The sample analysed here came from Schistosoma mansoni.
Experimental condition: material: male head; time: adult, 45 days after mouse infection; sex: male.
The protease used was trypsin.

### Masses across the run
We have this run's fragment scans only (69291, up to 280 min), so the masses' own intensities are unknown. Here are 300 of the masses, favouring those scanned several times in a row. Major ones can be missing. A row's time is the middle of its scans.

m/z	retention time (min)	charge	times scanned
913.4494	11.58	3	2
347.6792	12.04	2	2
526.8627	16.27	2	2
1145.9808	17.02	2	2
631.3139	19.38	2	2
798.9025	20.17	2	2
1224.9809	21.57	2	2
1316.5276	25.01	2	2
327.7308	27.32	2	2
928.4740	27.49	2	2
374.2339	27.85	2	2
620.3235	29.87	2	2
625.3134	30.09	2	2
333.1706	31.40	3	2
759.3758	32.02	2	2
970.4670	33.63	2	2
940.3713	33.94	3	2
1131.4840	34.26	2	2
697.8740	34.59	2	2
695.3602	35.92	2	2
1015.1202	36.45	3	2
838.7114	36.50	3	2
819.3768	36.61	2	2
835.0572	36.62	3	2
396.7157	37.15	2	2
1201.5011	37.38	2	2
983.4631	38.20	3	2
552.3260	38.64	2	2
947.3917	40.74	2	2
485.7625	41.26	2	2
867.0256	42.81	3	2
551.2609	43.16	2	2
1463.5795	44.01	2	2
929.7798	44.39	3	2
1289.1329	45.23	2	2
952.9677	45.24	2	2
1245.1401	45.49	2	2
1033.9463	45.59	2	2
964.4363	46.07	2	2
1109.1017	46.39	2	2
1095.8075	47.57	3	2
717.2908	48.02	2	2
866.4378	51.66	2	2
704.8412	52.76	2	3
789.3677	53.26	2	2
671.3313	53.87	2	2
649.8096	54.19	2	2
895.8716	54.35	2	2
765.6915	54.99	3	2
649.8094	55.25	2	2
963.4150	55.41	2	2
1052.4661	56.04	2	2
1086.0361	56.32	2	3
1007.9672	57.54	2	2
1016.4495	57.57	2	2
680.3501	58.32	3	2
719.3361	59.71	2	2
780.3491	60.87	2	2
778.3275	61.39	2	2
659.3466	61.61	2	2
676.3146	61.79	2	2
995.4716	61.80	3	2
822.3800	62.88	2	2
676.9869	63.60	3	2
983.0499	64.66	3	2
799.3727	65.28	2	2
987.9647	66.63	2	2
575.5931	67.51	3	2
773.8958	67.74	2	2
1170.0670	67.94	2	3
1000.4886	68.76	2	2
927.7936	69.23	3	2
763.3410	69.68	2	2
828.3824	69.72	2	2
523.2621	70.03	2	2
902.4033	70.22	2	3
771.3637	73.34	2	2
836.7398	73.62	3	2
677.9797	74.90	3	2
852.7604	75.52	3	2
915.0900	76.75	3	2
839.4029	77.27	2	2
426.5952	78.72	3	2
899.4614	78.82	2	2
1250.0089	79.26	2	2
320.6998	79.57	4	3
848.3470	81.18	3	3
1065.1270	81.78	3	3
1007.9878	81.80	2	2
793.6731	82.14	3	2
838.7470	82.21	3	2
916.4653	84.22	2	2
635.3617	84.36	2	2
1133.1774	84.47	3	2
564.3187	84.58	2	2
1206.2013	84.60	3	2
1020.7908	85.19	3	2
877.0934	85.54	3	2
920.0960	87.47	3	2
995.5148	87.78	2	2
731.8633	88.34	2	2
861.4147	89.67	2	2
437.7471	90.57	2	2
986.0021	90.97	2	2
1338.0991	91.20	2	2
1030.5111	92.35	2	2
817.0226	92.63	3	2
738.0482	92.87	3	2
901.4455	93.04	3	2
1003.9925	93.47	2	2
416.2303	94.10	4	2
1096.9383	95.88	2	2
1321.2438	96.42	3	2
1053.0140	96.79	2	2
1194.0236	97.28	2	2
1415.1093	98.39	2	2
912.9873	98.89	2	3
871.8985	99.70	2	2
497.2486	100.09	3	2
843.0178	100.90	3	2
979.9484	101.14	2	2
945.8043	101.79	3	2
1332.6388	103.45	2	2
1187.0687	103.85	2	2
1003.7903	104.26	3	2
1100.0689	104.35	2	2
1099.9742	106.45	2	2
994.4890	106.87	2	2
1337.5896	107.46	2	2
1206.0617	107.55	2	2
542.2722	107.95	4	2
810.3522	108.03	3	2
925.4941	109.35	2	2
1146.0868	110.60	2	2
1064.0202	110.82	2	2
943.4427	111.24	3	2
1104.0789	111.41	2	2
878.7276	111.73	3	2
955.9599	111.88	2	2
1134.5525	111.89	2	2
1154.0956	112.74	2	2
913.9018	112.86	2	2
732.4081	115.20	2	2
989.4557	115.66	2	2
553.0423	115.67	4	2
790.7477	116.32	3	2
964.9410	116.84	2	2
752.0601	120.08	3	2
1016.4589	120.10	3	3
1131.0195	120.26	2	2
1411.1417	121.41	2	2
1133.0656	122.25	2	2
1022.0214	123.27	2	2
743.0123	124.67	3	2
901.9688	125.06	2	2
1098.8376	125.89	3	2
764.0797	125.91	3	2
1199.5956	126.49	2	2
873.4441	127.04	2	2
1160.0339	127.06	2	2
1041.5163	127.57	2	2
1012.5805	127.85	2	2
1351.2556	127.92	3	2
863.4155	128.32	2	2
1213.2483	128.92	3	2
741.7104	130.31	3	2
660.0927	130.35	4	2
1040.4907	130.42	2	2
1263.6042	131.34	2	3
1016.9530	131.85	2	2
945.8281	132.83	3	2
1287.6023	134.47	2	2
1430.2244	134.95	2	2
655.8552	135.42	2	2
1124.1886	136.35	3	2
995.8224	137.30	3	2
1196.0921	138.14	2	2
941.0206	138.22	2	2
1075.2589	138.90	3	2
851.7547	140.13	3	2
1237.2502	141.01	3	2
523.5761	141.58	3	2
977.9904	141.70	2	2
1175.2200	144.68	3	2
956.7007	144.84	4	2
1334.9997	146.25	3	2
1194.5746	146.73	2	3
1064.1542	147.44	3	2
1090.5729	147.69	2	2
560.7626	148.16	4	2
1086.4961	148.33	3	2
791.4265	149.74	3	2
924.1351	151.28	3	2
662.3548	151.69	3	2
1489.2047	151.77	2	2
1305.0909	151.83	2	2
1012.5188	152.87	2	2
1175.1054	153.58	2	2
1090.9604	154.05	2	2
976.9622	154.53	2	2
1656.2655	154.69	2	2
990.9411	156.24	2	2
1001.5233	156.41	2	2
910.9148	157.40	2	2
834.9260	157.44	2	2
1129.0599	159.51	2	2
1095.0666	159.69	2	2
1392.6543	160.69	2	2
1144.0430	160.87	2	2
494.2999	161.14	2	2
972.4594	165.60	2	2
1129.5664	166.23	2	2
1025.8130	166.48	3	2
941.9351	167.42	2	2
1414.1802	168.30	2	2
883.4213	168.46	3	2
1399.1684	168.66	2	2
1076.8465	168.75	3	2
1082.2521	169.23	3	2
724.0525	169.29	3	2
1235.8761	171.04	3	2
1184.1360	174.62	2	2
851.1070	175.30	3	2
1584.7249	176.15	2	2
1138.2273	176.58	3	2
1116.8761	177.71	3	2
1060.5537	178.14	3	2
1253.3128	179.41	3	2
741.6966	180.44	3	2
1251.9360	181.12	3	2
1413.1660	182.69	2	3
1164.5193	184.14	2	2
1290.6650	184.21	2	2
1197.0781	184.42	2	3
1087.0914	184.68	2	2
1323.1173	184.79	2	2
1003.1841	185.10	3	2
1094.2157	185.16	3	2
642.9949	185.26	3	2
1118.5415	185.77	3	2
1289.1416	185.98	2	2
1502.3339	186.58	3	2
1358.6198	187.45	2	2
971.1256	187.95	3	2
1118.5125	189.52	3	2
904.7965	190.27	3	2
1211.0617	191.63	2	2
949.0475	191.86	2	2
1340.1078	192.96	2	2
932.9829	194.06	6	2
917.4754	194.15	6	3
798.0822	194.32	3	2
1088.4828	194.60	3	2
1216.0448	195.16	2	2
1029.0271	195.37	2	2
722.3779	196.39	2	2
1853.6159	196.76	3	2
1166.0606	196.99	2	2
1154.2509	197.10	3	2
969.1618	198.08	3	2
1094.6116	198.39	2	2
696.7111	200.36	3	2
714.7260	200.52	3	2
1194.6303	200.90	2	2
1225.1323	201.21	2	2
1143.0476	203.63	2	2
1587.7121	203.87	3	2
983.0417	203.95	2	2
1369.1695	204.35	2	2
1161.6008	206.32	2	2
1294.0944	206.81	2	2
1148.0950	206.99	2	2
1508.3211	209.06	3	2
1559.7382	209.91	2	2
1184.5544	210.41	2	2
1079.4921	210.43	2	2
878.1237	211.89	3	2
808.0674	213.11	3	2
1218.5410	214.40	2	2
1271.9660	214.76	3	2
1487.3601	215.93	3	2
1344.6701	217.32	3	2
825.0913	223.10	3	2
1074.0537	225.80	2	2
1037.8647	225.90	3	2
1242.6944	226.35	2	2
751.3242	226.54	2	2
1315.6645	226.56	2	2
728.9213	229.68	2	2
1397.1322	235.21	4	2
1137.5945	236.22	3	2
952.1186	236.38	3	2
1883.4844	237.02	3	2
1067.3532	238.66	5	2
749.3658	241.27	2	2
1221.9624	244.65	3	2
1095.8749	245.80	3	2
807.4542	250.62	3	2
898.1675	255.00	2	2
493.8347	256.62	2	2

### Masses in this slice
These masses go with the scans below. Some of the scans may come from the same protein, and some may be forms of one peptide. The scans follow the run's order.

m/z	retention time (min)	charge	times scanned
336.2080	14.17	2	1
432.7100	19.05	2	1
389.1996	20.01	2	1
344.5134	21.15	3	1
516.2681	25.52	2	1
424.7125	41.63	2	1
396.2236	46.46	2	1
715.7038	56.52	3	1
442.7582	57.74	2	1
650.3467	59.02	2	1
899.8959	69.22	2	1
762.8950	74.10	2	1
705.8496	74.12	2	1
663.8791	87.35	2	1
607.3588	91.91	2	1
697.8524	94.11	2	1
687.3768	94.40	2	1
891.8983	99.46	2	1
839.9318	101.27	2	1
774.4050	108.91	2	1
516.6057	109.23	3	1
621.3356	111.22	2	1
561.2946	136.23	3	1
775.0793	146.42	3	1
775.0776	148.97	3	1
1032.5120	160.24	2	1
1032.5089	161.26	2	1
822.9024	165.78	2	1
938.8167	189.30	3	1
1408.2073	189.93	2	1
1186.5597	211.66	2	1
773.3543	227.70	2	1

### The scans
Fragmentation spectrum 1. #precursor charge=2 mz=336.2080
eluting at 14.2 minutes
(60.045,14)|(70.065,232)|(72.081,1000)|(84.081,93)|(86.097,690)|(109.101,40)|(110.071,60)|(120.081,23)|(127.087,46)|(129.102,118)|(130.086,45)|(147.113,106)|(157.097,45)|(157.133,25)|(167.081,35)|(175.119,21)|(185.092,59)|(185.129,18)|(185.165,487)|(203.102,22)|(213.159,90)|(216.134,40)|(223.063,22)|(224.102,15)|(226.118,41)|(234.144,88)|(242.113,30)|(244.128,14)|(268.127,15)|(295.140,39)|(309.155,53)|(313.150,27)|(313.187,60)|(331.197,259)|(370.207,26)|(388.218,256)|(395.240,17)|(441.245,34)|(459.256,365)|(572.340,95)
Proposed peptide: VLAGPSK 99%
Interpreted peaks: y1 (147.113), y2 (234.144), y3 (331.197), y4 (388.218), y5 (459.256), y6 (572.340), b2 (213.159), y1-H2O (129.102), y1-NH3 (130.086), y2-H2O (216.134), y3-H2O (313.187), y4-H2O (370.207), y5-H2O (441.245), a2 (185.165), PS-CO internal (157.097), LA-CO internal (157.133), PS-H2O internal (167.081), PS internal (185.092), LA internal (185.129), GPS-H2O internal (224.102), AGP internal (226.118), GPS internal (242.113), AGPS internal (313.150), S immonium (60.045), P immonium (70.065), V immonium (72.081), K-NH3 immonium (84.081), L/I immonium (86.097)

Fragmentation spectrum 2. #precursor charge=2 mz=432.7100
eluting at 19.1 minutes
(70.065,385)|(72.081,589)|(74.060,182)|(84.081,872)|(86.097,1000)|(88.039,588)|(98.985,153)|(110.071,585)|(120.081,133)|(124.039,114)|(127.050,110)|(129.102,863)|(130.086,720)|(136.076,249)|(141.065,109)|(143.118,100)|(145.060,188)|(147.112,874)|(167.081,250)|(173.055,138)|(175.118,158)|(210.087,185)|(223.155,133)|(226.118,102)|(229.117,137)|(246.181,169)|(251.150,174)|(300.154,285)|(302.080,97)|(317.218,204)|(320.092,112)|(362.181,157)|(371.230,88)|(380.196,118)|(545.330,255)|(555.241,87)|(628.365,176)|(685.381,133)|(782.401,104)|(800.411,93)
Proposed peptide: DGM[Oxidation]IDAVK 99%
Interpreted peaks: y1 (147.112), y2 (246.181), y3 (317.218), y5 (545.330), b2 (173.055), b3 (320.092), y1-H2O (129.102), y1-NH3 (130.086), y6-CH4SO (628.365), b3-H2O (302.080), b6-CH4SO (555.241), a1 (88.039), a2 (145.060), ID internal (229.117), IDA internal (300.154), V immonium (72.081), K-NH3 immonium (84.081), L/I immonium (86.097)

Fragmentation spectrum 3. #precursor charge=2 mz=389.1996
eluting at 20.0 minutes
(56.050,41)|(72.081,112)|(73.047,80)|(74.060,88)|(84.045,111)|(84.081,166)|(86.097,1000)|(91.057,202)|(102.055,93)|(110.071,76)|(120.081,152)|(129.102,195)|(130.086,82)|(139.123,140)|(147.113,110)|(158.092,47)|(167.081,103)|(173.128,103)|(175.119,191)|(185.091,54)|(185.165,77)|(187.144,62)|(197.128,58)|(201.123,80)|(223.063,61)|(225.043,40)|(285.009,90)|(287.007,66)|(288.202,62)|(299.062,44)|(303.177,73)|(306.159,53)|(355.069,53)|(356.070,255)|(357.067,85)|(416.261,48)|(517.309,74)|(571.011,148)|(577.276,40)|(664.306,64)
Proposed peptide: ISAAEMR 45%
Interpreted peaks: y1 (175.119), y2 (306.159), y5 (577.276), y6 (664.306), b2 (201.123), y1-NH3 (158.092), a2 (173.128), E-H2O immonium (84.045), L/I immonium (86.097), E immonium (102.055)

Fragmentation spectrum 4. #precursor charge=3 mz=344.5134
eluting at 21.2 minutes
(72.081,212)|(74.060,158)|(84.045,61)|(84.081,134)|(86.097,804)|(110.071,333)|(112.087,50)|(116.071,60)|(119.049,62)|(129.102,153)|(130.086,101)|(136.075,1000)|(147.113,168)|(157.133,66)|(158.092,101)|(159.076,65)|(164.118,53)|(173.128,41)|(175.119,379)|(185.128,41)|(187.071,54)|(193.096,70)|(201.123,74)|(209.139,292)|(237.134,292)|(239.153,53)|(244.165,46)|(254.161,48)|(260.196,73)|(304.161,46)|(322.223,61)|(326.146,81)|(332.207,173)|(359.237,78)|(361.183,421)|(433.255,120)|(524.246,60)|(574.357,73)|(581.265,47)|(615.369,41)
Proposed peptide: HVLTGYGER 99%
Interpreted peaks: y1 (175.119), y2 (304.161), y3 (361.183), y4 (524.246), y5 (581.265), b2 (237.134), y1-NH3 (158.092), b3-H2O (332.207), b4-H2O (433.255), a2 (209.139), a3 (322.223), TG internal (159.076), GE internal (187.071), V immonium (72.081), T immonium (74.060), E-H2O immonium (84.045), L/I immonium (86.097), H immonium (110.071), R-NH3 immonium (112.087), Y immonium (136.075)

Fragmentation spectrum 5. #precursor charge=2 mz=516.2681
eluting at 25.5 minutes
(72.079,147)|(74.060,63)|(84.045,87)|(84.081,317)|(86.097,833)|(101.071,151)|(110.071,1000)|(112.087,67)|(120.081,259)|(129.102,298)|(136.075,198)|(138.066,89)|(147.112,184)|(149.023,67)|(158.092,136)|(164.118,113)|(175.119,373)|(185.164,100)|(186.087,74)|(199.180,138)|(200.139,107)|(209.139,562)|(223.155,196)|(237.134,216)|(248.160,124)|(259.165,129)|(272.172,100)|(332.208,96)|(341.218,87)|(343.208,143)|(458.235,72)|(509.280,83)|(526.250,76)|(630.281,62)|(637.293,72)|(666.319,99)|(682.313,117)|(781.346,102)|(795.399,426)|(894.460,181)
Proposed peptide: HVLTGYGER 99%
Interpreted peaks: y1 (175.119), y6 (682.313), y7 (795.399), y8 (894.460), b2 (237.134), y1-NH3 (158.092), b3-H2O (332.208), a2 (209.139), V immonium (72.079), T immonium (74.060), E-H2O immonium (84.045), L/I immonium (86.097), H immonium (110.071), R-NH3 immonium (112.087), Y immonium (136.075)

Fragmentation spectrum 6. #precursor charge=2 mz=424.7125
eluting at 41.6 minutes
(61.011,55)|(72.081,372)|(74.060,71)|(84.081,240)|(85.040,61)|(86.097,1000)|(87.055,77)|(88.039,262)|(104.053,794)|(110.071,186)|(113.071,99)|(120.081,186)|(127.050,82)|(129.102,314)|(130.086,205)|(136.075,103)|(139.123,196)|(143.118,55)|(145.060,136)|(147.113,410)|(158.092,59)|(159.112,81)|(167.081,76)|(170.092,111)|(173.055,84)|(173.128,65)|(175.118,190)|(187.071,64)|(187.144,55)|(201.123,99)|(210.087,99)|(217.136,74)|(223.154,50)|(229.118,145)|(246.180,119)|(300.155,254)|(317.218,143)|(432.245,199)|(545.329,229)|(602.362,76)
Against scan 2, this peptide measures about 16.00 Da lighter. Recurring here: that scan's b2, y1, y2, y3 and y5.
Proposed peptide: DGMIDAVK 99%
Interpreted peaks: y1 (147.113), y2 (246.180), y3 (317.218), y4 (432.245), y5 (545.329), b2 (173.055), y1-H2O (129.102), y1-NH3 (130.086), a1 (88.039), a2 (145.060), DA internal (187.071), ID-CO internal (201.123), ID internal (229.118), IDA internal (300.155), V immonium (72.081), K-NH3 immonium (84.081), L/I immonium (86.097), M immonium (104.053)

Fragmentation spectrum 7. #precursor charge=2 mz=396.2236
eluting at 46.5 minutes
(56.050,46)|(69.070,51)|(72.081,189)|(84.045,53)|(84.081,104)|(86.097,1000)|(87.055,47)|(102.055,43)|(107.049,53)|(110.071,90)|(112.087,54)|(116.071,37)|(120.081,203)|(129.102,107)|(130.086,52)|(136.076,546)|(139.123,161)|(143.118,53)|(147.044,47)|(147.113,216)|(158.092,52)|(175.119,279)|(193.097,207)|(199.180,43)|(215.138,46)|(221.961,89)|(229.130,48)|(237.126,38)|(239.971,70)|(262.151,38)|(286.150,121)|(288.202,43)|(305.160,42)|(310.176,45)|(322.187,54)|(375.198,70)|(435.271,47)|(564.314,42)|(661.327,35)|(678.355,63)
Proposed peptide: NLFQAAK 80%
Interpreted peaks: y1 (147.113), y5 (564.314), b3 (375.198), y1-H2O (129.102), y1-NH3 (130.086), a1 (87.055), Q-NH3 immonium (84.045), K-NH3 immonium (84.081), L/I immonium (86.097), F immonium (120.081)

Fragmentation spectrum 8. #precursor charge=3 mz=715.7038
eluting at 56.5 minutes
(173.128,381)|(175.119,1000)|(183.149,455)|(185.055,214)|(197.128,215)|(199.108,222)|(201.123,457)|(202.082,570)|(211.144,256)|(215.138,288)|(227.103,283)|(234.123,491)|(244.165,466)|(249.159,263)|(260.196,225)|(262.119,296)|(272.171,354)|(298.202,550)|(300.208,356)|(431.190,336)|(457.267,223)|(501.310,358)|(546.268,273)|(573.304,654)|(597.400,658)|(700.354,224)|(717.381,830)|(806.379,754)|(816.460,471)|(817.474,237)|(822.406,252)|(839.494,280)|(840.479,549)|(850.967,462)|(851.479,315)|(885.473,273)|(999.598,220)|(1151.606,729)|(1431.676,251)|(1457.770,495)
Proposed peptide: SNNEPPLSTFNKPPYSKPK 60%
Interpreted peaks: y2 (244.165), y7 (816.460), y15++ (850.967), b2 (202.082), b2-NH3 (185.055)

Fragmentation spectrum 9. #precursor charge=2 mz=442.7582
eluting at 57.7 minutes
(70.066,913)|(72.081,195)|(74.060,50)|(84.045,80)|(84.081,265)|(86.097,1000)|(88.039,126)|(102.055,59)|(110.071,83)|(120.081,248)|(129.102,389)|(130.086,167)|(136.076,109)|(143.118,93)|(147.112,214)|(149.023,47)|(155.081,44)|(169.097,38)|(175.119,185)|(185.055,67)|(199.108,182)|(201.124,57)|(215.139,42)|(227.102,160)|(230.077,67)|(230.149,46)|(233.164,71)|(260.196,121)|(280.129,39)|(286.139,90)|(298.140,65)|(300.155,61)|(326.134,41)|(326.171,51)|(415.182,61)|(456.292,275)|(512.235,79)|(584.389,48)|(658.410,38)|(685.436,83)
Proposed peptide: PEVDAILK 98%
Interpreted peaks: y1 (147.112), y2 (260.196), y6 (658.410), b2 (227.102), b3 (326.171), b5 (512.235), y1-H2O (129.102), y1-NH3 (130.086), a2 (199.108), VDA internal (286.139), DAI internal (300.155), EVDA internal (415.182), P immonium (70.066), V immonium (72.081), E-H2O immonium (84.045), K-NH3 immonium (84.081), L/I immonium (86.097), D immonium (88.039), E immonium (102.055)

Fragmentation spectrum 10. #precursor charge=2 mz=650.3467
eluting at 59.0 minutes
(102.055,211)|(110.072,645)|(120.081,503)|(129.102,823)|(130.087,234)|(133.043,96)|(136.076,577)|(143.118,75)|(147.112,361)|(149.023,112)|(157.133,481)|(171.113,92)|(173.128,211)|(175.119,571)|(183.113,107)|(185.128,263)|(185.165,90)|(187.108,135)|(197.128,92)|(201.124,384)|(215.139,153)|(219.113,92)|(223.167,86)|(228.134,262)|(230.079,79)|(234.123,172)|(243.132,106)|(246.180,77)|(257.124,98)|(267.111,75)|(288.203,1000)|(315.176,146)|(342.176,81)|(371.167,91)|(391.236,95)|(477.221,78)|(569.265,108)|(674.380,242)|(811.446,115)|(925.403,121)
Proposed peptide: LNNFHTIGDIR 99%
Interpreted peaks: y1 (175.119), y2 (288.203), y6 (674.380), y7 (811.446), b2 (228.134), b3 (342.176), H immonium (110.072), F immonium (120.081)

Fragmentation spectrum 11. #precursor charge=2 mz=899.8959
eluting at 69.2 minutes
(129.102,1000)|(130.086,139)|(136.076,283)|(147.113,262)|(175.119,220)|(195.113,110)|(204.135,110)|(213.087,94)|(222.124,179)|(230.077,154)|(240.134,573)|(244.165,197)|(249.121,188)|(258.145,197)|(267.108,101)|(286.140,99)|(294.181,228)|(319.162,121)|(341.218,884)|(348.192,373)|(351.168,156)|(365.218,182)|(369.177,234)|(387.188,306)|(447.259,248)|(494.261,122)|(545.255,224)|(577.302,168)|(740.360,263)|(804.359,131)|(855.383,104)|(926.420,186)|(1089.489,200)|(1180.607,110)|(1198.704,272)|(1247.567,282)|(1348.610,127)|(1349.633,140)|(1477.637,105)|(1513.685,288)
Proposed peptide: EKETGTYADYM[Oxidation]EAFK 99%
Interpreted peaks: y1 (147.113), y2 (294.181), y3 (365.218), y4 (494.261), y6 (804.359), b2 (258.145), b3 (387.188), b5 (545.255), y1-H2O (129.102), y1-NH3 (130.086), y3-NH3 (348.192), y5-CH4SO (577.302), y6-CH4SO (740.360), y7-CH4SO (855.383), y8-CH4SO (926.420), y9-CH4SO (1089.489), y12-CH4SO (1348.610), b2-H2O (240.134), b3-H2O (369.177), Y immonium (136.076)

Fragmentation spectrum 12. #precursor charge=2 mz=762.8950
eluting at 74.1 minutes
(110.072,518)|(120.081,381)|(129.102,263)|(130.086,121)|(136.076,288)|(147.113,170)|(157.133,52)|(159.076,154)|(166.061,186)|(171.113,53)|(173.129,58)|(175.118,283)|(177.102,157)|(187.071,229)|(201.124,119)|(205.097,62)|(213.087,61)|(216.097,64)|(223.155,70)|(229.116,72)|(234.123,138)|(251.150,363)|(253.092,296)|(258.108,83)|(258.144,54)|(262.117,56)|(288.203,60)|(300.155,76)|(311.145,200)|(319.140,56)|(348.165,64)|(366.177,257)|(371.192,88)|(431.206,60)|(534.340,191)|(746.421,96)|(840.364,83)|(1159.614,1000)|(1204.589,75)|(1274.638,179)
Proposed peptide: IHDPSQTPDVFIR 99%
Interpreted peaks: y1 (175.118), y2 (288.203), y4 (534.340), y6 (746.421), y10 (1159.614), y11 (1274.638), b2 (251.150), b3 (366.177), b3-H2O (348.165), a2 (223.155), DP internal (213.087), SQ internal (216.097), HD internal (253.092), H immonium (110.072), F immonium (120.081)

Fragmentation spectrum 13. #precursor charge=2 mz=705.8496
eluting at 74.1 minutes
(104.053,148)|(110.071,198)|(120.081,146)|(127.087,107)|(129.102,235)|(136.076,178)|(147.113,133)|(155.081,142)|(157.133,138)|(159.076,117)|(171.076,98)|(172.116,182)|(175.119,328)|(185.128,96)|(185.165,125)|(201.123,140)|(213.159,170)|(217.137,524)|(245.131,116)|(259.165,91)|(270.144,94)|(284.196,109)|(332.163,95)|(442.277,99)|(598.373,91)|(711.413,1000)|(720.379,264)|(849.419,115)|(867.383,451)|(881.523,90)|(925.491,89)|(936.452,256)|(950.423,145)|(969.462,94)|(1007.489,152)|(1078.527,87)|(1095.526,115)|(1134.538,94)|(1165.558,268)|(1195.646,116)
Proposed peptide: MISAASEGGANVFR at M+1 90%
Interpreted peaks: y1 (175.119), y7 (720.379), y8 (849.419), y9 (936.452), y10 (1007.489), y11 (1078.527), y12 (1165.558), b2 (245.131), b3 (332.163), a2 (217.137), M immonium (104.053), F immonium (120.081)

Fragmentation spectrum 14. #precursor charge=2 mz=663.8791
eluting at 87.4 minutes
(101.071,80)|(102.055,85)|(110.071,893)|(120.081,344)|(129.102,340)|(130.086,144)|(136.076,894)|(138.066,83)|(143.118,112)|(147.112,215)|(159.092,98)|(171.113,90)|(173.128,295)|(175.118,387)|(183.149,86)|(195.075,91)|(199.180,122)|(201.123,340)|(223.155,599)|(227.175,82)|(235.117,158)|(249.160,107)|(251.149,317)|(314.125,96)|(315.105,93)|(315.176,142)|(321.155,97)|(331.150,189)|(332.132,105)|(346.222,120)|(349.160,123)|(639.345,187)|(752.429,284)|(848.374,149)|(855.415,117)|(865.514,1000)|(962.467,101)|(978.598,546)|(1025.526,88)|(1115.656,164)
Proposed peptide: NPHIILTSLYR 99%
Interpreted peaks: y1 (175.118), y5 (639.345), y6 (752.429), y7 (865.514), y8 (978.598), y9 (1115.656), b3 (349.160), y2-NH3 (321.155), b2-NH3 (195.075), b3-H2O (331.150), b3-NH3 (332.132), SL-CO internal (173.128), II-CO internal (199.180), SL internal (201.123), HI-CO internal (223.155), II internal (227.175), PH internal (235.117), HI internal (251.149), H immonium (110.071), Y immonium (136.076)

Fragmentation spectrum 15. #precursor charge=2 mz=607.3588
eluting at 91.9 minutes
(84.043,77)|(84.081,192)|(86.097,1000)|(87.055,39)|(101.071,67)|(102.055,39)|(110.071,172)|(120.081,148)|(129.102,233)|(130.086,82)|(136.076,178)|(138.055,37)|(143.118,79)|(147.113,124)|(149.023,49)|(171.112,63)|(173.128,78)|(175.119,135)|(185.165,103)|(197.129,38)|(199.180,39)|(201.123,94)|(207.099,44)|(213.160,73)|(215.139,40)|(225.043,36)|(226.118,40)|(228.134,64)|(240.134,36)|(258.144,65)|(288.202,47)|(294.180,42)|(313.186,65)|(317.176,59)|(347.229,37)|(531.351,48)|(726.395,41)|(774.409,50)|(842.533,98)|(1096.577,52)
Proposed peptide: SGINPTIALTVK 80%
Interpreted peaks: y1 (147.113), y3 (347.229), y5 (531.351), y8 (842.533), b3 (258.144), y1-H2O (129.102), y1-NH3 (130.086), b3-H2O (240.134), K-NH3 immonium (84.081), L/I immonium (86.097), N immonium (87.055)

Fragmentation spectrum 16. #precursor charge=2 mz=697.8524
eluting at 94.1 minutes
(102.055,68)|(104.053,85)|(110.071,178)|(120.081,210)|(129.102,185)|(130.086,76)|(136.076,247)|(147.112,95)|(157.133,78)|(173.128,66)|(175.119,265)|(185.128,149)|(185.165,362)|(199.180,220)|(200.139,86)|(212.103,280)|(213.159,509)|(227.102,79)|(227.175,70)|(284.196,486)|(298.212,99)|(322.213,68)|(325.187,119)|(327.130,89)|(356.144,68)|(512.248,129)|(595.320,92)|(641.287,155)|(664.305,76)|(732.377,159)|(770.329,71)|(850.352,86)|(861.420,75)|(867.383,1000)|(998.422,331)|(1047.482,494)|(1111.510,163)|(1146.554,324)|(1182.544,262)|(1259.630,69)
Proposed peptide: VLALMPEESSYR 99%
Interpreted peaks: y1 (175.119), y4 (512.248), y5 (641.287), y6 (770.329), y7 (867.383), y8 (998.422), y9 (1111.510), y10 (1182.544), b2 (213.159), b3 (284.196), y7-NH3 (850.352), a2 (185.165), LA-CO internal (157.133), LA internal (185.128), PE internal (227.102), LAL internal (298.212), PEE internal (356.144), E immonium (102.055), M immonium (104.053), Y immonium (136.076)

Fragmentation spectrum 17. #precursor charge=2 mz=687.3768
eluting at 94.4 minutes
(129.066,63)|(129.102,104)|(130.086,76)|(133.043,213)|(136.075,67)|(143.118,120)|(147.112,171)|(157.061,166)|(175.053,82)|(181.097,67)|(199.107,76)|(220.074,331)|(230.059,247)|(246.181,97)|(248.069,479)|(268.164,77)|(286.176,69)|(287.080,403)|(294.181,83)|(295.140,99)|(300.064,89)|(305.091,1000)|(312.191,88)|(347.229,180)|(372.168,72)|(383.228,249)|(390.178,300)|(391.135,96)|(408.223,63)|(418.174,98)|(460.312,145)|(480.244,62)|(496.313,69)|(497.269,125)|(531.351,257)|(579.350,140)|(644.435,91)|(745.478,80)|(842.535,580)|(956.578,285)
Proposed peptide: C[Carbamidomethyl]SGINPTIALTVK 99%
Interpreted peaks: y1 (147.112), y2 (246.181), y3 (347.229), y4 (460.312), y5 (531.351), y6 (644.435), y7 (745.478), y8 (842.535), y9 (956.578), b2 (248.069), b3 (305.091), b4 (418.174), y1-H2O (129.102), y1-NH3 (130.086), b2-H2O (230.059), b3-H2O (287.080), a1 (133.043), a2 (220.074), a4 (390.178), PT-H2O internal (181.097), PT internal (199.107), TIA-H2O internal (268.164), TIA internal (286.176), PTI-H2O internal (294.181), PTI internal (312.191), PTIA internal (383.228), PTIAL internal (496.313)

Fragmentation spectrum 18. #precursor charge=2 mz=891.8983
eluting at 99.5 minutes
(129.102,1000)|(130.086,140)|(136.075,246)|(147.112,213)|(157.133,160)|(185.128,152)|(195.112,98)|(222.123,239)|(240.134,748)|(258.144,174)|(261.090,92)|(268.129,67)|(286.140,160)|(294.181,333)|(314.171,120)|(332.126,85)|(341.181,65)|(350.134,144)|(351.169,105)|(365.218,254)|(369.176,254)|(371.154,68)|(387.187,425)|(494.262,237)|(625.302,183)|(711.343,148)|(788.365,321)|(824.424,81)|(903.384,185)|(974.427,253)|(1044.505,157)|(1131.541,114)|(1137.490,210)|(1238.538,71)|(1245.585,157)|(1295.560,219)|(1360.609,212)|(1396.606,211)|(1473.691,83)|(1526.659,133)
Compared with scan 11, the neutral mass is about 16.00 Da lighter. The peaks in common include scan 11's b2, b3, y1, y2, y3 and y4. Shifted by that mass: that scan's y6 to 788.365.
Proposed peptide: EKETGTYADYMEAFK 99%
Interpreted peaks: y1 (147.112), y2 (294.181), y3 (365.218), y4 (494.262), y5 (625.302), y6 (788.365), y7 (903.384), y8 (974.427), y9 (1137.490), y10 (1238.538), y11 (1295.560), y12 (1396.606), b2 (258.144), b3 (387.187), y1-H2O (129.102), y1-NH3 (130.086), b2-H2O (240.134), b3-H2O (369.176), ME internal (261.090), MEA internal (332.126), YAD internal (350.134), Y immonium (136.075)

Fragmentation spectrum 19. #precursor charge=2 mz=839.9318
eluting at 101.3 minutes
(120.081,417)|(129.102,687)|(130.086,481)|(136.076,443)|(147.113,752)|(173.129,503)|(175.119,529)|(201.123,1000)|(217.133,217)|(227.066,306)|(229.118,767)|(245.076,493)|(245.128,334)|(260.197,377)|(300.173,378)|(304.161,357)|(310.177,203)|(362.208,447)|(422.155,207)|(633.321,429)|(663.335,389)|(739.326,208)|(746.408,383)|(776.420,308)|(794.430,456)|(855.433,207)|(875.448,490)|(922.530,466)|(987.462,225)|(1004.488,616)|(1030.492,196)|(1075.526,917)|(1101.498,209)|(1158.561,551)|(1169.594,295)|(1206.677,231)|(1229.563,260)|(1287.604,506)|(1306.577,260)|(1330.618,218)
Proposed peptide: EDLDGNIKYEELIK 99%
Interpreted peaks: y1 (147.113), y2 (260.197), y6 (794.430), y7 (922.530), y10 (1206.677), b2 (245.076), b11 (1306.577), y1-H2O (129.102), y1-NH3 (130.086), y6-H2O (776.420), b2-H2O (227.066), b7-H2O (739.326), b9-H2O (1030.492), YEE internal (422.155), Y immonium (136.076)
Probably mixed in: EVVEM[Oxidation]AEELTVEER, charge 2, m/z 839.90; its peaks: y1 (175.119), b2 (229.118), y2 (304.161), y5 (633.321), y6 (746.408), y7 (875.448), y8 (1004.488), y9 (1075.526)

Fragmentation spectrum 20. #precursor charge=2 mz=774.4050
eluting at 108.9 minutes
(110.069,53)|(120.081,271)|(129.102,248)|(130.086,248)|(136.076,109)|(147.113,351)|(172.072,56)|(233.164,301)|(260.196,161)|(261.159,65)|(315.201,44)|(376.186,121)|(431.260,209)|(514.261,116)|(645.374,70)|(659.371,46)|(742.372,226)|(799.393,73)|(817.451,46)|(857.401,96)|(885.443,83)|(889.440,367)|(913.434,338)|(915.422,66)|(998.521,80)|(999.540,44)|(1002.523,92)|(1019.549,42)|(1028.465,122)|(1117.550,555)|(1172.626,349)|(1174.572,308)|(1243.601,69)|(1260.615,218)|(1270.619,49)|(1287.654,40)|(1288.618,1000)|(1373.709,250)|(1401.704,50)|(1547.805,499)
Proposed peptide: FIDLREDLDGNIK 99%
Interpreted peaks: y1 (147.113), y2 (260.196), y4 (431.260), y6 (659.371), y10 (1172.626), y11 (1287.654), b2 (261.159), b3 (376.186), b5 (645.374), b7 (889.440), b8 (1002.523), b9 (1117.550), b10 (1174.572), b11 (1288.618), b12 (1401.704), y1-H2O (129.102), y1-NH3 (130.086), a2 (233.164), a11 (1260.615), a12 (1373.709), precursor (1547.805), GN internal (172.072), DLRE internal (514.261), F immonium (120.081)

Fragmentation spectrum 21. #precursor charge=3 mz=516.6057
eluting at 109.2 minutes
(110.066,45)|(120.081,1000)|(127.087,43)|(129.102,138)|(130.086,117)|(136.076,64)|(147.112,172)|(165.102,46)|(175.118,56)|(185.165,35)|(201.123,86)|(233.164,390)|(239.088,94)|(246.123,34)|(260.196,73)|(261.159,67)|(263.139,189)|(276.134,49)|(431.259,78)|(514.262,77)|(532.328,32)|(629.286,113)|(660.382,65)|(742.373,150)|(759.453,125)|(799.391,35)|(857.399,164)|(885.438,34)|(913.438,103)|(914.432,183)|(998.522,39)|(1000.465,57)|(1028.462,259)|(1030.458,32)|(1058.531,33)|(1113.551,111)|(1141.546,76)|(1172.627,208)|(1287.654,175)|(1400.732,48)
The same neutral mass as scan 20, in a different charge state and at about the same time. Shared peaks include that scan's b2, y1, y2, y4, y10 and y11.
Proposed peptide: FIDLREDLDGNIK 99%
Interpreted peaks: y1 (147.112), y2 (260.196), y4 (431.259), y10 (1172.627), y11 (1287.654), y12 (1400.732), b2 (261.159), y1-H2O (129.102), y1-NH3 (130.086), a2 (233.164), DLRE internal (514.262), F immonium (120.081)

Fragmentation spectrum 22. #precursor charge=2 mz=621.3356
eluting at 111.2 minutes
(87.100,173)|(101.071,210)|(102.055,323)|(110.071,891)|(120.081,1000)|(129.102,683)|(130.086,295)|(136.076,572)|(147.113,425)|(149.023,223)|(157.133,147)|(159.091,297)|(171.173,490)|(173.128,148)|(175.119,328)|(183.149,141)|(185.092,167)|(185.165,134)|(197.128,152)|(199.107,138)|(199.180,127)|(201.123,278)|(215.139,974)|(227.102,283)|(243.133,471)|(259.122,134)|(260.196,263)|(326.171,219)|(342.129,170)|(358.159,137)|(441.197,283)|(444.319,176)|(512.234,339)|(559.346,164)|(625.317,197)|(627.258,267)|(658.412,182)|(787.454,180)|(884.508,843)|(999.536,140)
Compared with scan 9, the neutral mass is about 357.15 Da heavier. Recurring here: scan 9's y1, y2 and y6.
Proposed peptide: LEDPEVDAILK 99%
Interpreted peaks: y1 (147.113), y2 (260.196), y4 (444.319), y5 (559.346), y6 (658.412), y7 (787.454), y8 (884.508), y9 (999.536), b2 (243.133), b3 (358.159), y1-H2O (129.102), y1-NH3 (130.086), a2 (215.139), PEV internal (326.171), EDP internal (342.129), DPEV internal (441.197), PEVDA internal (512.234), PEVDAI internal (625.317), E immonium (102.055)

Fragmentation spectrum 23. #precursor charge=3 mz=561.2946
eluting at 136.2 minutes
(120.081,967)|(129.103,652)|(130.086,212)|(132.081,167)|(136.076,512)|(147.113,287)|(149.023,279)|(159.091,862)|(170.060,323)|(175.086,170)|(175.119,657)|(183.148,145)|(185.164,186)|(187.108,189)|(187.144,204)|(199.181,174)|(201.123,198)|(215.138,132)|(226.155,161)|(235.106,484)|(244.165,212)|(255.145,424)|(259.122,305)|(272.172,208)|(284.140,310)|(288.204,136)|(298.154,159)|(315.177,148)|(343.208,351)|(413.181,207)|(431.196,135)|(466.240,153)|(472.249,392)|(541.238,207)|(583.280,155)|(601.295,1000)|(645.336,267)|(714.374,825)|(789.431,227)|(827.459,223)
Proposed peptide: WKPWEQLIEEAPR 99%
Interpreted peaks: y1 (175.119), y2 (272.172), y3 (343.208), y4 (472.249), y5 (601.295), y6 (714.374), y7 (827.459), b2 (315.177), y2-NH3 (255.145), y5-H2O (583.280), b2-NH3 (298.154), KP internal (226.155), PW internal (284.140), PWE internal (413.181), PWEQ internal (541.238), W immonium (159.091)

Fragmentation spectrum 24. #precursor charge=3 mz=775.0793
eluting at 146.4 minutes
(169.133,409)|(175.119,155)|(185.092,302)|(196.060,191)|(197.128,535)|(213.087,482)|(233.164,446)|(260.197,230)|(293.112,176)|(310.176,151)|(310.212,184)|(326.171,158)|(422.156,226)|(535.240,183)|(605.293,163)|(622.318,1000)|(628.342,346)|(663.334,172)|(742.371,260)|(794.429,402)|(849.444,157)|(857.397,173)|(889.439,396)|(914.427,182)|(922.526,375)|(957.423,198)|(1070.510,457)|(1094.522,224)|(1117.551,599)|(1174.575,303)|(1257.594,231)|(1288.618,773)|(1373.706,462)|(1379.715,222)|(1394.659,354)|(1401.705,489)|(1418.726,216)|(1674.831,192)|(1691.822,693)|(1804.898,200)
Relative to scan 19, the neutral mass is about 644.37 Da heavier. Shared peaks include scan 19's y2, y6 and y7. Moved by the same mass: scan 19's b2 to 889.439 (b7 here).
Proposed peptide: FIDLREDLDGNIKYEELIK 90%
Interpreted peaks: y2 (260.197), y6 (794.429), y7 (922.526), b7 (889.439), b9 (1117.551), b10 (1174.575), b11 (1288.618), b12 (1401.705), b5-NH3 (628.342), a2 (233.164), a12 (1373.706), YEE internal (422.156), YEEL internal (535.240)
Probably mixed in: DPIPVLPTVHYNMGGIPTNYK, charge 3, m/z 776.07; its peaks: b2 (213.087), y2 (310.176), b3 (326.171), y5 (622.318), y8 (849.444), y11 (1257.594), y12 (1394.659), y15 (1691.822), y16 (1804.898)

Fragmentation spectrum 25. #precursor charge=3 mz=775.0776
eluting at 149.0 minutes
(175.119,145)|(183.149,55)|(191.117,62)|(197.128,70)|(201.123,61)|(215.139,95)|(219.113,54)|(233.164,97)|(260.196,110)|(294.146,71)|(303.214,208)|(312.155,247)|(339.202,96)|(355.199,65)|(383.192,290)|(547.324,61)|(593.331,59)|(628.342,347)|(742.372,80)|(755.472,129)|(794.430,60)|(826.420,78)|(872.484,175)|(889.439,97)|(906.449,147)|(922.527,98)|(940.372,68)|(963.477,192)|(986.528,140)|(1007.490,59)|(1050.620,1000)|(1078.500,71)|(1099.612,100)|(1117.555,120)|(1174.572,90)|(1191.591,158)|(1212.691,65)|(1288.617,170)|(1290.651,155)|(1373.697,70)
The same precursor as scan 24, but 3 min later. The peaks in common include that scan's b7, b9, b10, b11, y2, y6 and y7.
Proposed peptide: FIDLREDLDGNIKYEELIK 90%
Interpreted peaks: y2 (260.196), y6 (794.430), y7 (922.527), b7 (889.439), b9 (1117.555), b10 (1174.572), b11 (1288.617), b5-NH3 (628.342), a2 (233.164)

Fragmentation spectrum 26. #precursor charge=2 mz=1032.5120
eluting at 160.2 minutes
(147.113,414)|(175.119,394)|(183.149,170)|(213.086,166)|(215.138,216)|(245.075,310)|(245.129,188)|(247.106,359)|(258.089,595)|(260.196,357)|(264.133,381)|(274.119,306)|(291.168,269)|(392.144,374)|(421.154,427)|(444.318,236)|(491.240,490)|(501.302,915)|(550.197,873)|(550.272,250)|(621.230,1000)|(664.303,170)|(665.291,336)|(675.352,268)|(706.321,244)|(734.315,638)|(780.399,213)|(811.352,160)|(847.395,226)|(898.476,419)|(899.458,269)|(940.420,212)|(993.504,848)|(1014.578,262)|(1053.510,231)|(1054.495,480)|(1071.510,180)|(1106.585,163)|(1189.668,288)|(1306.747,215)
Proposed peptide: QYKFDEFLPC[Carbamidomethyl]YEAILK 90%
Interpreted peaks: y1 (147.113), y2 (260.196), y4 (444.318), y8 (993.504), y9 (1106.585), b6 (811.352), b8 (1071.510), b2-H2O (274.119), b4-NH3 (550.272), b5-H2O (664.303), b5-NH3 (665.291), b7-H2O (940.420), b8-H2O (1053.510), b8-NH3 (1054.495), a2 (264.133), FDE internal (392.144), PC[Carbamidomethyl]Y internal (421.154), PC[Carbamidomethyl]YE internal (550.197), PC[Carbamidomethyl]YEA internal (621.230), PC[Carbamidomethyl]YEAI internal (734.315)

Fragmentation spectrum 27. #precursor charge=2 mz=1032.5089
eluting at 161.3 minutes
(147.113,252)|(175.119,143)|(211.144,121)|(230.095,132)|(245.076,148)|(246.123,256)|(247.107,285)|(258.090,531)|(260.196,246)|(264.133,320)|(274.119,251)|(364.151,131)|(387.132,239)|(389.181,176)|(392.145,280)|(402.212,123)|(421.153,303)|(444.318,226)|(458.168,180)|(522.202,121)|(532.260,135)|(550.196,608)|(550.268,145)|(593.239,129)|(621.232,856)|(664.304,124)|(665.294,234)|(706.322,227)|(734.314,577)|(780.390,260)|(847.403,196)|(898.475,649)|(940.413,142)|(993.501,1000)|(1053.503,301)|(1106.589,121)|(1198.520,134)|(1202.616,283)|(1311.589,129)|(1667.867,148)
Same precursor as scan 26. Recurring here: that scan's y1, y2, y4, y8 and y9.
Proposed peptide: QYKFDEFLPC[Carbamidomethyl]YEAILK 90%
Interpreted peaks: y1 (147.113), y2 (260.196), y4 (444.318), y8 (993.501), y9 (1106.589), b2-H2O (274.119), b3-H2O (402.212), b4-NH3 (550.268), b5-H2O (664.304), b5-NH3 (665.294), b7-H2O (940.413), b8-H2O (1053.503), a2 (264.133), YEA internal (364.151), FDE internal (392.145), PC[Carbamidomethyl]Y internal (421.153), PC[Carbamidomethyl]YE internal (550.196), PC[Carbamidomethyl]YEA internal (621.232), PC[Carbamidomethyl]YEAI internal (734.314)

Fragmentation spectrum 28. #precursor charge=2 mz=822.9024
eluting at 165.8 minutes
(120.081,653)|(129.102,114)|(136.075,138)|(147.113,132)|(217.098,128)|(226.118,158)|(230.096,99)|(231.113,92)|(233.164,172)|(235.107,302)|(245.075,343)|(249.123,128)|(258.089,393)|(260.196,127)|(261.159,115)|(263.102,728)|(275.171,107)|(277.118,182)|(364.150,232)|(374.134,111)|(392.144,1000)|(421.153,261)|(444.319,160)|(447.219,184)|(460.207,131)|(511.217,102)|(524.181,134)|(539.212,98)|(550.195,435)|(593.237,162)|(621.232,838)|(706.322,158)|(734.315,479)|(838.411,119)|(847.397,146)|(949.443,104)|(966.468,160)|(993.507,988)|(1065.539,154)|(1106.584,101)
Relative to scan 27, the neutral mass is about 419.21 Da lighter. Recurring here: scan 27's y1, y2, y4, y8 and y9.
Proposed peptide: FDEFLPC[Carbamidomethyl]YEAILK 99%
Interpreted peaks: y1 (147.113), y2 (260.196), y4 (444.319), y8 (993.507), y9 (1106.584), b2 (263.102), b3 (392.144), b4 (539.212), y1-H2O (129.102), b3-H2O (374.134), a2 (235.107), a3 (364.150), a4 (511.217), PC[Carbamidomethyl]-CO internal (230.096), FL-CO internal (233.164), DE internal (245.075), EF-CO internal (249.123), PC[Carbamidomethyl] internal (258.089), FL internal (261.159), EF internal (277.118), PC[Carbamidomethyl]Y internal (421.153), C[Carbamidomethyl]YEA internal (524.181), PC[Carbamidomethyl]YE internal (550.195), PC[Carbamidomethyl]YEA internal (621.232), PC[Carbamidomethyl]YEAI internal (734.315), F immonium (120.081), Y immonium (136.075)

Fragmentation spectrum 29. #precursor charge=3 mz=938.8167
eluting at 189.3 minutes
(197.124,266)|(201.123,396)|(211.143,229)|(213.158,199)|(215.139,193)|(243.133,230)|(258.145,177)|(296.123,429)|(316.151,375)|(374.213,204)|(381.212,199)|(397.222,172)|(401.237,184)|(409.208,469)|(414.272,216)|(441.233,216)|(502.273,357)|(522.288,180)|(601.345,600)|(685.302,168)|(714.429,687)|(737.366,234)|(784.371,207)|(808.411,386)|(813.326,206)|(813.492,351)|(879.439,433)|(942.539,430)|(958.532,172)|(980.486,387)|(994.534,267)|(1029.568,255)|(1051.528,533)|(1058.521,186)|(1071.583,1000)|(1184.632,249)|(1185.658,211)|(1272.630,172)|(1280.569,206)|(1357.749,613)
Proposed peptide: ISDIPTLESTIDC[Carbamidomethyl]GQIEEVIVQAQR 90%
Interpreted peaks: y3 (374.213), y4 (502.273), y5 (601.345), y6 (714.429), y7 (813.492), y8 (942.539), y9 (1071.583), y15++ (879.439), b2 (201.123), b3 (316.151), PTLE internal (441.233)

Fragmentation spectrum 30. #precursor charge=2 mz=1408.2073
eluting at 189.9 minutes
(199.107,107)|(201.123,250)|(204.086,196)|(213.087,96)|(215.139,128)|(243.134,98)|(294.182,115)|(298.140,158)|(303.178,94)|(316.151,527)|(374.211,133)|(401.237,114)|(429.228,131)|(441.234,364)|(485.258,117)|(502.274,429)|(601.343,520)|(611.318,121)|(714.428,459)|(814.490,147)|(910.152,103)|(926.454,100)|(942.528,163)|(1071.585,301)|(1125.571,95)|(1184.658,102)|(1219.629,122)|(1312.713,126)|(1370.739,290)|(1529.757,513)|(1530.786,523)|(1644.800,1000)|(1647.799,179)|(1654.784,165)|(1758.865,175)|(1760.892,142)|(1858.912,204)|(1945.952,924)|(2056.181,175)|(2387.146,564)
Proposed peptide: ISDIPTLESTIDC[Carbamidomethyl]GQIEEVIVQAQR at M+1 65%
Interpreted peaks: y2 (303.178), y3 (374.211), y4 (502.274), y5 (601.343), y6 (714.428), y8 (942.528), y9 (1071.585), y10 (1184.658), y11 (1312.713), y13 (1529.757), y14 (1644.800), y16 (1858.912), y17 (1945.952), b2 (201.123), b3 (316.151), b4 (429.228), b3-H2O (298.140), a4 (401.237), PT internal (199.107), TL internal (215.139), LE internal (243.134), PTLE internal (441.234)

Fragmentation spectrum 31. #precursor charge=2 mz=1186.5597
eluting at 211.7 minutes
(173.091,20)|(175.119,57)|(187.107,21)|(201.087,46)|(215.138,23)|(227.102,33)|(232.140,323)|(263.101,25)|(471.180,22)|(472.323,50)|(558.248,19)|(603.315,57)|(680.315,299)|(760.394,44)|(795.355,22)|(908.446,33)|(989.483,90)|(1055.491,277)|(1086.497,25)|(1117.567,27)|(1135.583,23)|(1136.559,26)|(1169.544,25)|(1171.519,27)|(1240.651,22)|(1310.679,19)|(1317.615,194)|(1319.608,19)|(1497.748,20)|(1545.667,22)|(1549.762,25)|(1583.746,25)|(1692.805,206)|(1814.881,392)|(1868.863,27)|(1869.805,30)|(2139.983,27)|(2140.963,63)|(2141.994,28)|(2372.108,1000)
Proposed peptide: AEIEDIREVFDLFDFWDGR 90%
Interpreted peaks: y1 (175.119), y2 (232.140), y5 (680.315), y8 (1055.491), y14 (1814.881), b2 (201.087), b5 (558.248), b11 (1317.615), b14 (1692.805), b17 (2140.963), a2 (173.091), precursor (2372.108), FD internal (263.101)

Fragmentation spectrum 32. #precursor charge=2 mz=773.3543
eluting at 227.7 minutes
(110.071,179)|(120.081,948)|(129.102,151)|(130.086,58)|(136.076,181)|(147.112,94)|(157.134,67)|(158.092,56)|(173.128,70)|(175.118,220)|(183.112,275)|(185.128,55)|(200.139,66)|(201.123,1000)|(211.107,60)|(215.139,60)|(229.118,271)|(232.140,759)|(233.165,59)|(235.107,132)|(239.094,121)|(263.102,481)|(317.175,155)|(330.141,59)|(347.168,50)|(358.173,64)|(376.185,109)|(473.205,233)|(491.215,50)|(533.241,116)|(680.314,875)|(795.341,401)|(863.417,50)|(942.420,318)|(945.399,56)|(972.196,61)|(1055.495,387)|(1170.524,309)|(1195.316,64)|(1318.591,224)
Relative to scan 31, this peptide measures about 826.41 Da lighter. Shared peaks include that scan's y1, y2, y5 and y8. Moved by the same mass: that scan's b11 to 491.215 (b4 here).
Proposed peptide: EVFDLFDFWDGR 99%
Interpreted peaks: y1 (175.118), y2 (232.140), y3 (347.168), y4 (533.241), y5 (680.314), y6 (795.341), y7 (942.420), y8 (1055.495), y9 (1170.524), b2 (229.118), b3 (376.185), b4 (491.215), y1-NH3 (158.092), y3-NH3 (330.141), b2-H2O (211.107), b3-H2O (358.173), b4-H2O (473.205), a2 (201.123), FD-CO internal (235.107), FD internal (263.102), F immonium (120.081)

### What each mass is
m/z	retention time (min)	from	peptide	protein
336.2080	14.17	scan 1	VLAGPSK	Putative myosin light chain 1 (A0A3Q0KF84)
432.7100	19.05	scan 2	DGM[Oxidation]IDAVK	Putative myosin light chain 1 (A0A3Q0KF84)
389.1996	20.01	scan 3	ISAAEMR (only a guess)	Putative myosin light chain 1 (A0A3Q0KF84), if the peptide is right
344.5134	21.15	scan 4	HVLTGYGER	Putative myosin light chain 1 (A0A3Q0KF84)
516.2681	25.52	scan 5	HVLTGYGER	Putative myosin light chain 1 (A0A3Q0KF84)
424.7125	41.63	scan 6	DGMIDAVK	Putative myosin light chain 1 (A0A3Q0KF84)
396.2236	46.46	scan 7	NLFQAAK (uncertain)	NSFL1 cofactor p47 (G4VAK6), if the peptide is right
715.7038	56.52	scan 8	SNNEPPLSTFNKPPYSKPK (uncertain)	NSFL1 cofactor p47 (G4VAK6), if the peptide is right
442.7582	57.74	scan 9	PEVDAILK	Putative myosin light chain 1 (A0A3Q0KF84)
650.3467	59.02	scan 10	LNNFHTIGDIR	NSFL1 cofactor p47 (G4VAK6)
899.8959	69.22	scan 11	EKETGTYADYM[Oxidation]EAFK	Putative myosin light chain 1 (A0A3Q0KF84)
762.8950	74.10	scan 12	IHDPSQTPDVFIR	NSFL1 cofactor p47 (G4VAK6)
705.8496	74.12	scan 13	MISAASEGGANVFR at M+1	Aspartate--tRNA ligase, cytoplasmic (G4VJ11)
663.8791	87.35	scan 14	NPHIILTSLYR	Putative f1 (G4V672)
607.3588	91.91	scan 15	SGINPTIALTVK (uncertain)	Putative myosin light chain 1 (A0A3Q0KF84), if the peptide is right
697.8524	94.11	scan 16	VLALMPEESSYR	Putative f1 (G4V672)
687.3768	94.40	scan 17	C[Carbamidomethyl]SGINPTIALTVK	Putative myosin light chain 1 (A0A3Q0KF84)
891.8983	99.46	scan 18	EKETGTYADYMEAFK	Putative myosin light chain 1 (A0A3Q0KF84)
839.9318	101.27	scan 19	EDLDGNIKYEELIK	Putative myosin light chain 1 (A0A3Q0KF84)
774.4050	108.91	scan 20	FIDLREDLDGNIK	Putative myosin light chain 1 (A0A3Q0KF84)
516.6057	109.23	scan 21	FIDLREDLDGNIK	Putative myosin light chain 1 (A0A3Q0KF84)
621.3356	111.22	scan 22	LEDPEVDAILK	Putative myosin light chain 1 (A0A3Q0KF84)
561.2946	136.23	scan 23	WKPWEQLIEEAPR	Putative f1 (G4V672)
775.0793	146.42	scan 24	FIDLREDLDGNIKYEELIK	Putative myosin light chain 1 (A0A3Q0KF84)
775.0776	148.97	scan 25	FIDLREDLDGNIKYEELIK	Putative myosin light chain 1 (A0A3Q0KF84)
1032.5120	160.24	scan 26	QYKFDEFLPC[Carbamidomethyl]YEAILK	Putative myosin light chain 1 (A0A3Q0KF84)
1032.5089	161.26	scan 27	QYKFDEFLPC[Carbamidomethyl]YEAILK	Putative myosin light chain 1 (A0A3Q0KF84)
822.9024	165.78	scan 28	FDEFLPC[Carbamidomethyl]YEAILK	Putative myosin light chain 1 (A0A3Q0KF84)
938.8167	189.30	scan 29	ISDIPTLESTIDC[Carbamidomethyl]GQIEEVIVQAQR	Putative f1 (G4V672)
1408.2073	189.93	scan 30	ISDIPTLESTIDC[Carbamidomethyl]GQIEEVIVQAQR at M+1 (uncertain)	Putative f1 (G4V672), if the peptide is right
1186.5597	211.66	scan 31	AEIEDIREVFDLFDFWDGR	Putative myosin light chain 1 (A0A3Q0KF84)
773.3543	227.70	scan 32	EVFDLFDFWDGR	Putative myosin light chain 1 (A0A3Q0KF84)

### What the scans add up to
- Scans 1, 2, 4, 5, 6, 9, 11, 17, 18, 19, 20, 21, 22, 24, 25, 26, 27, 28, 31 and 32: 14 peptides of Putative myosin light chain 1 (A0A3Q0KF84). These scans cover residues 7-33, 40-52, 63-93, 110-148 and 150-156 of its 156 residues. Scans 3 and 15 may belong here too.
- Scans 10 and 12: 2 peptides of NSFL1 cofactor p47 (G4VAK6). These scans cover residues 128-140 and 336-346 of its 394 residues. Scans 7 and 8 may belong here too.
- Scans 14, 16, 23 and 29: 4 peptides of Putative f1 (G4V672). These scans cover residues 18-28, 33-44, 61-85 and 96-108 of its 115 residues. Scan 30 may belong here too.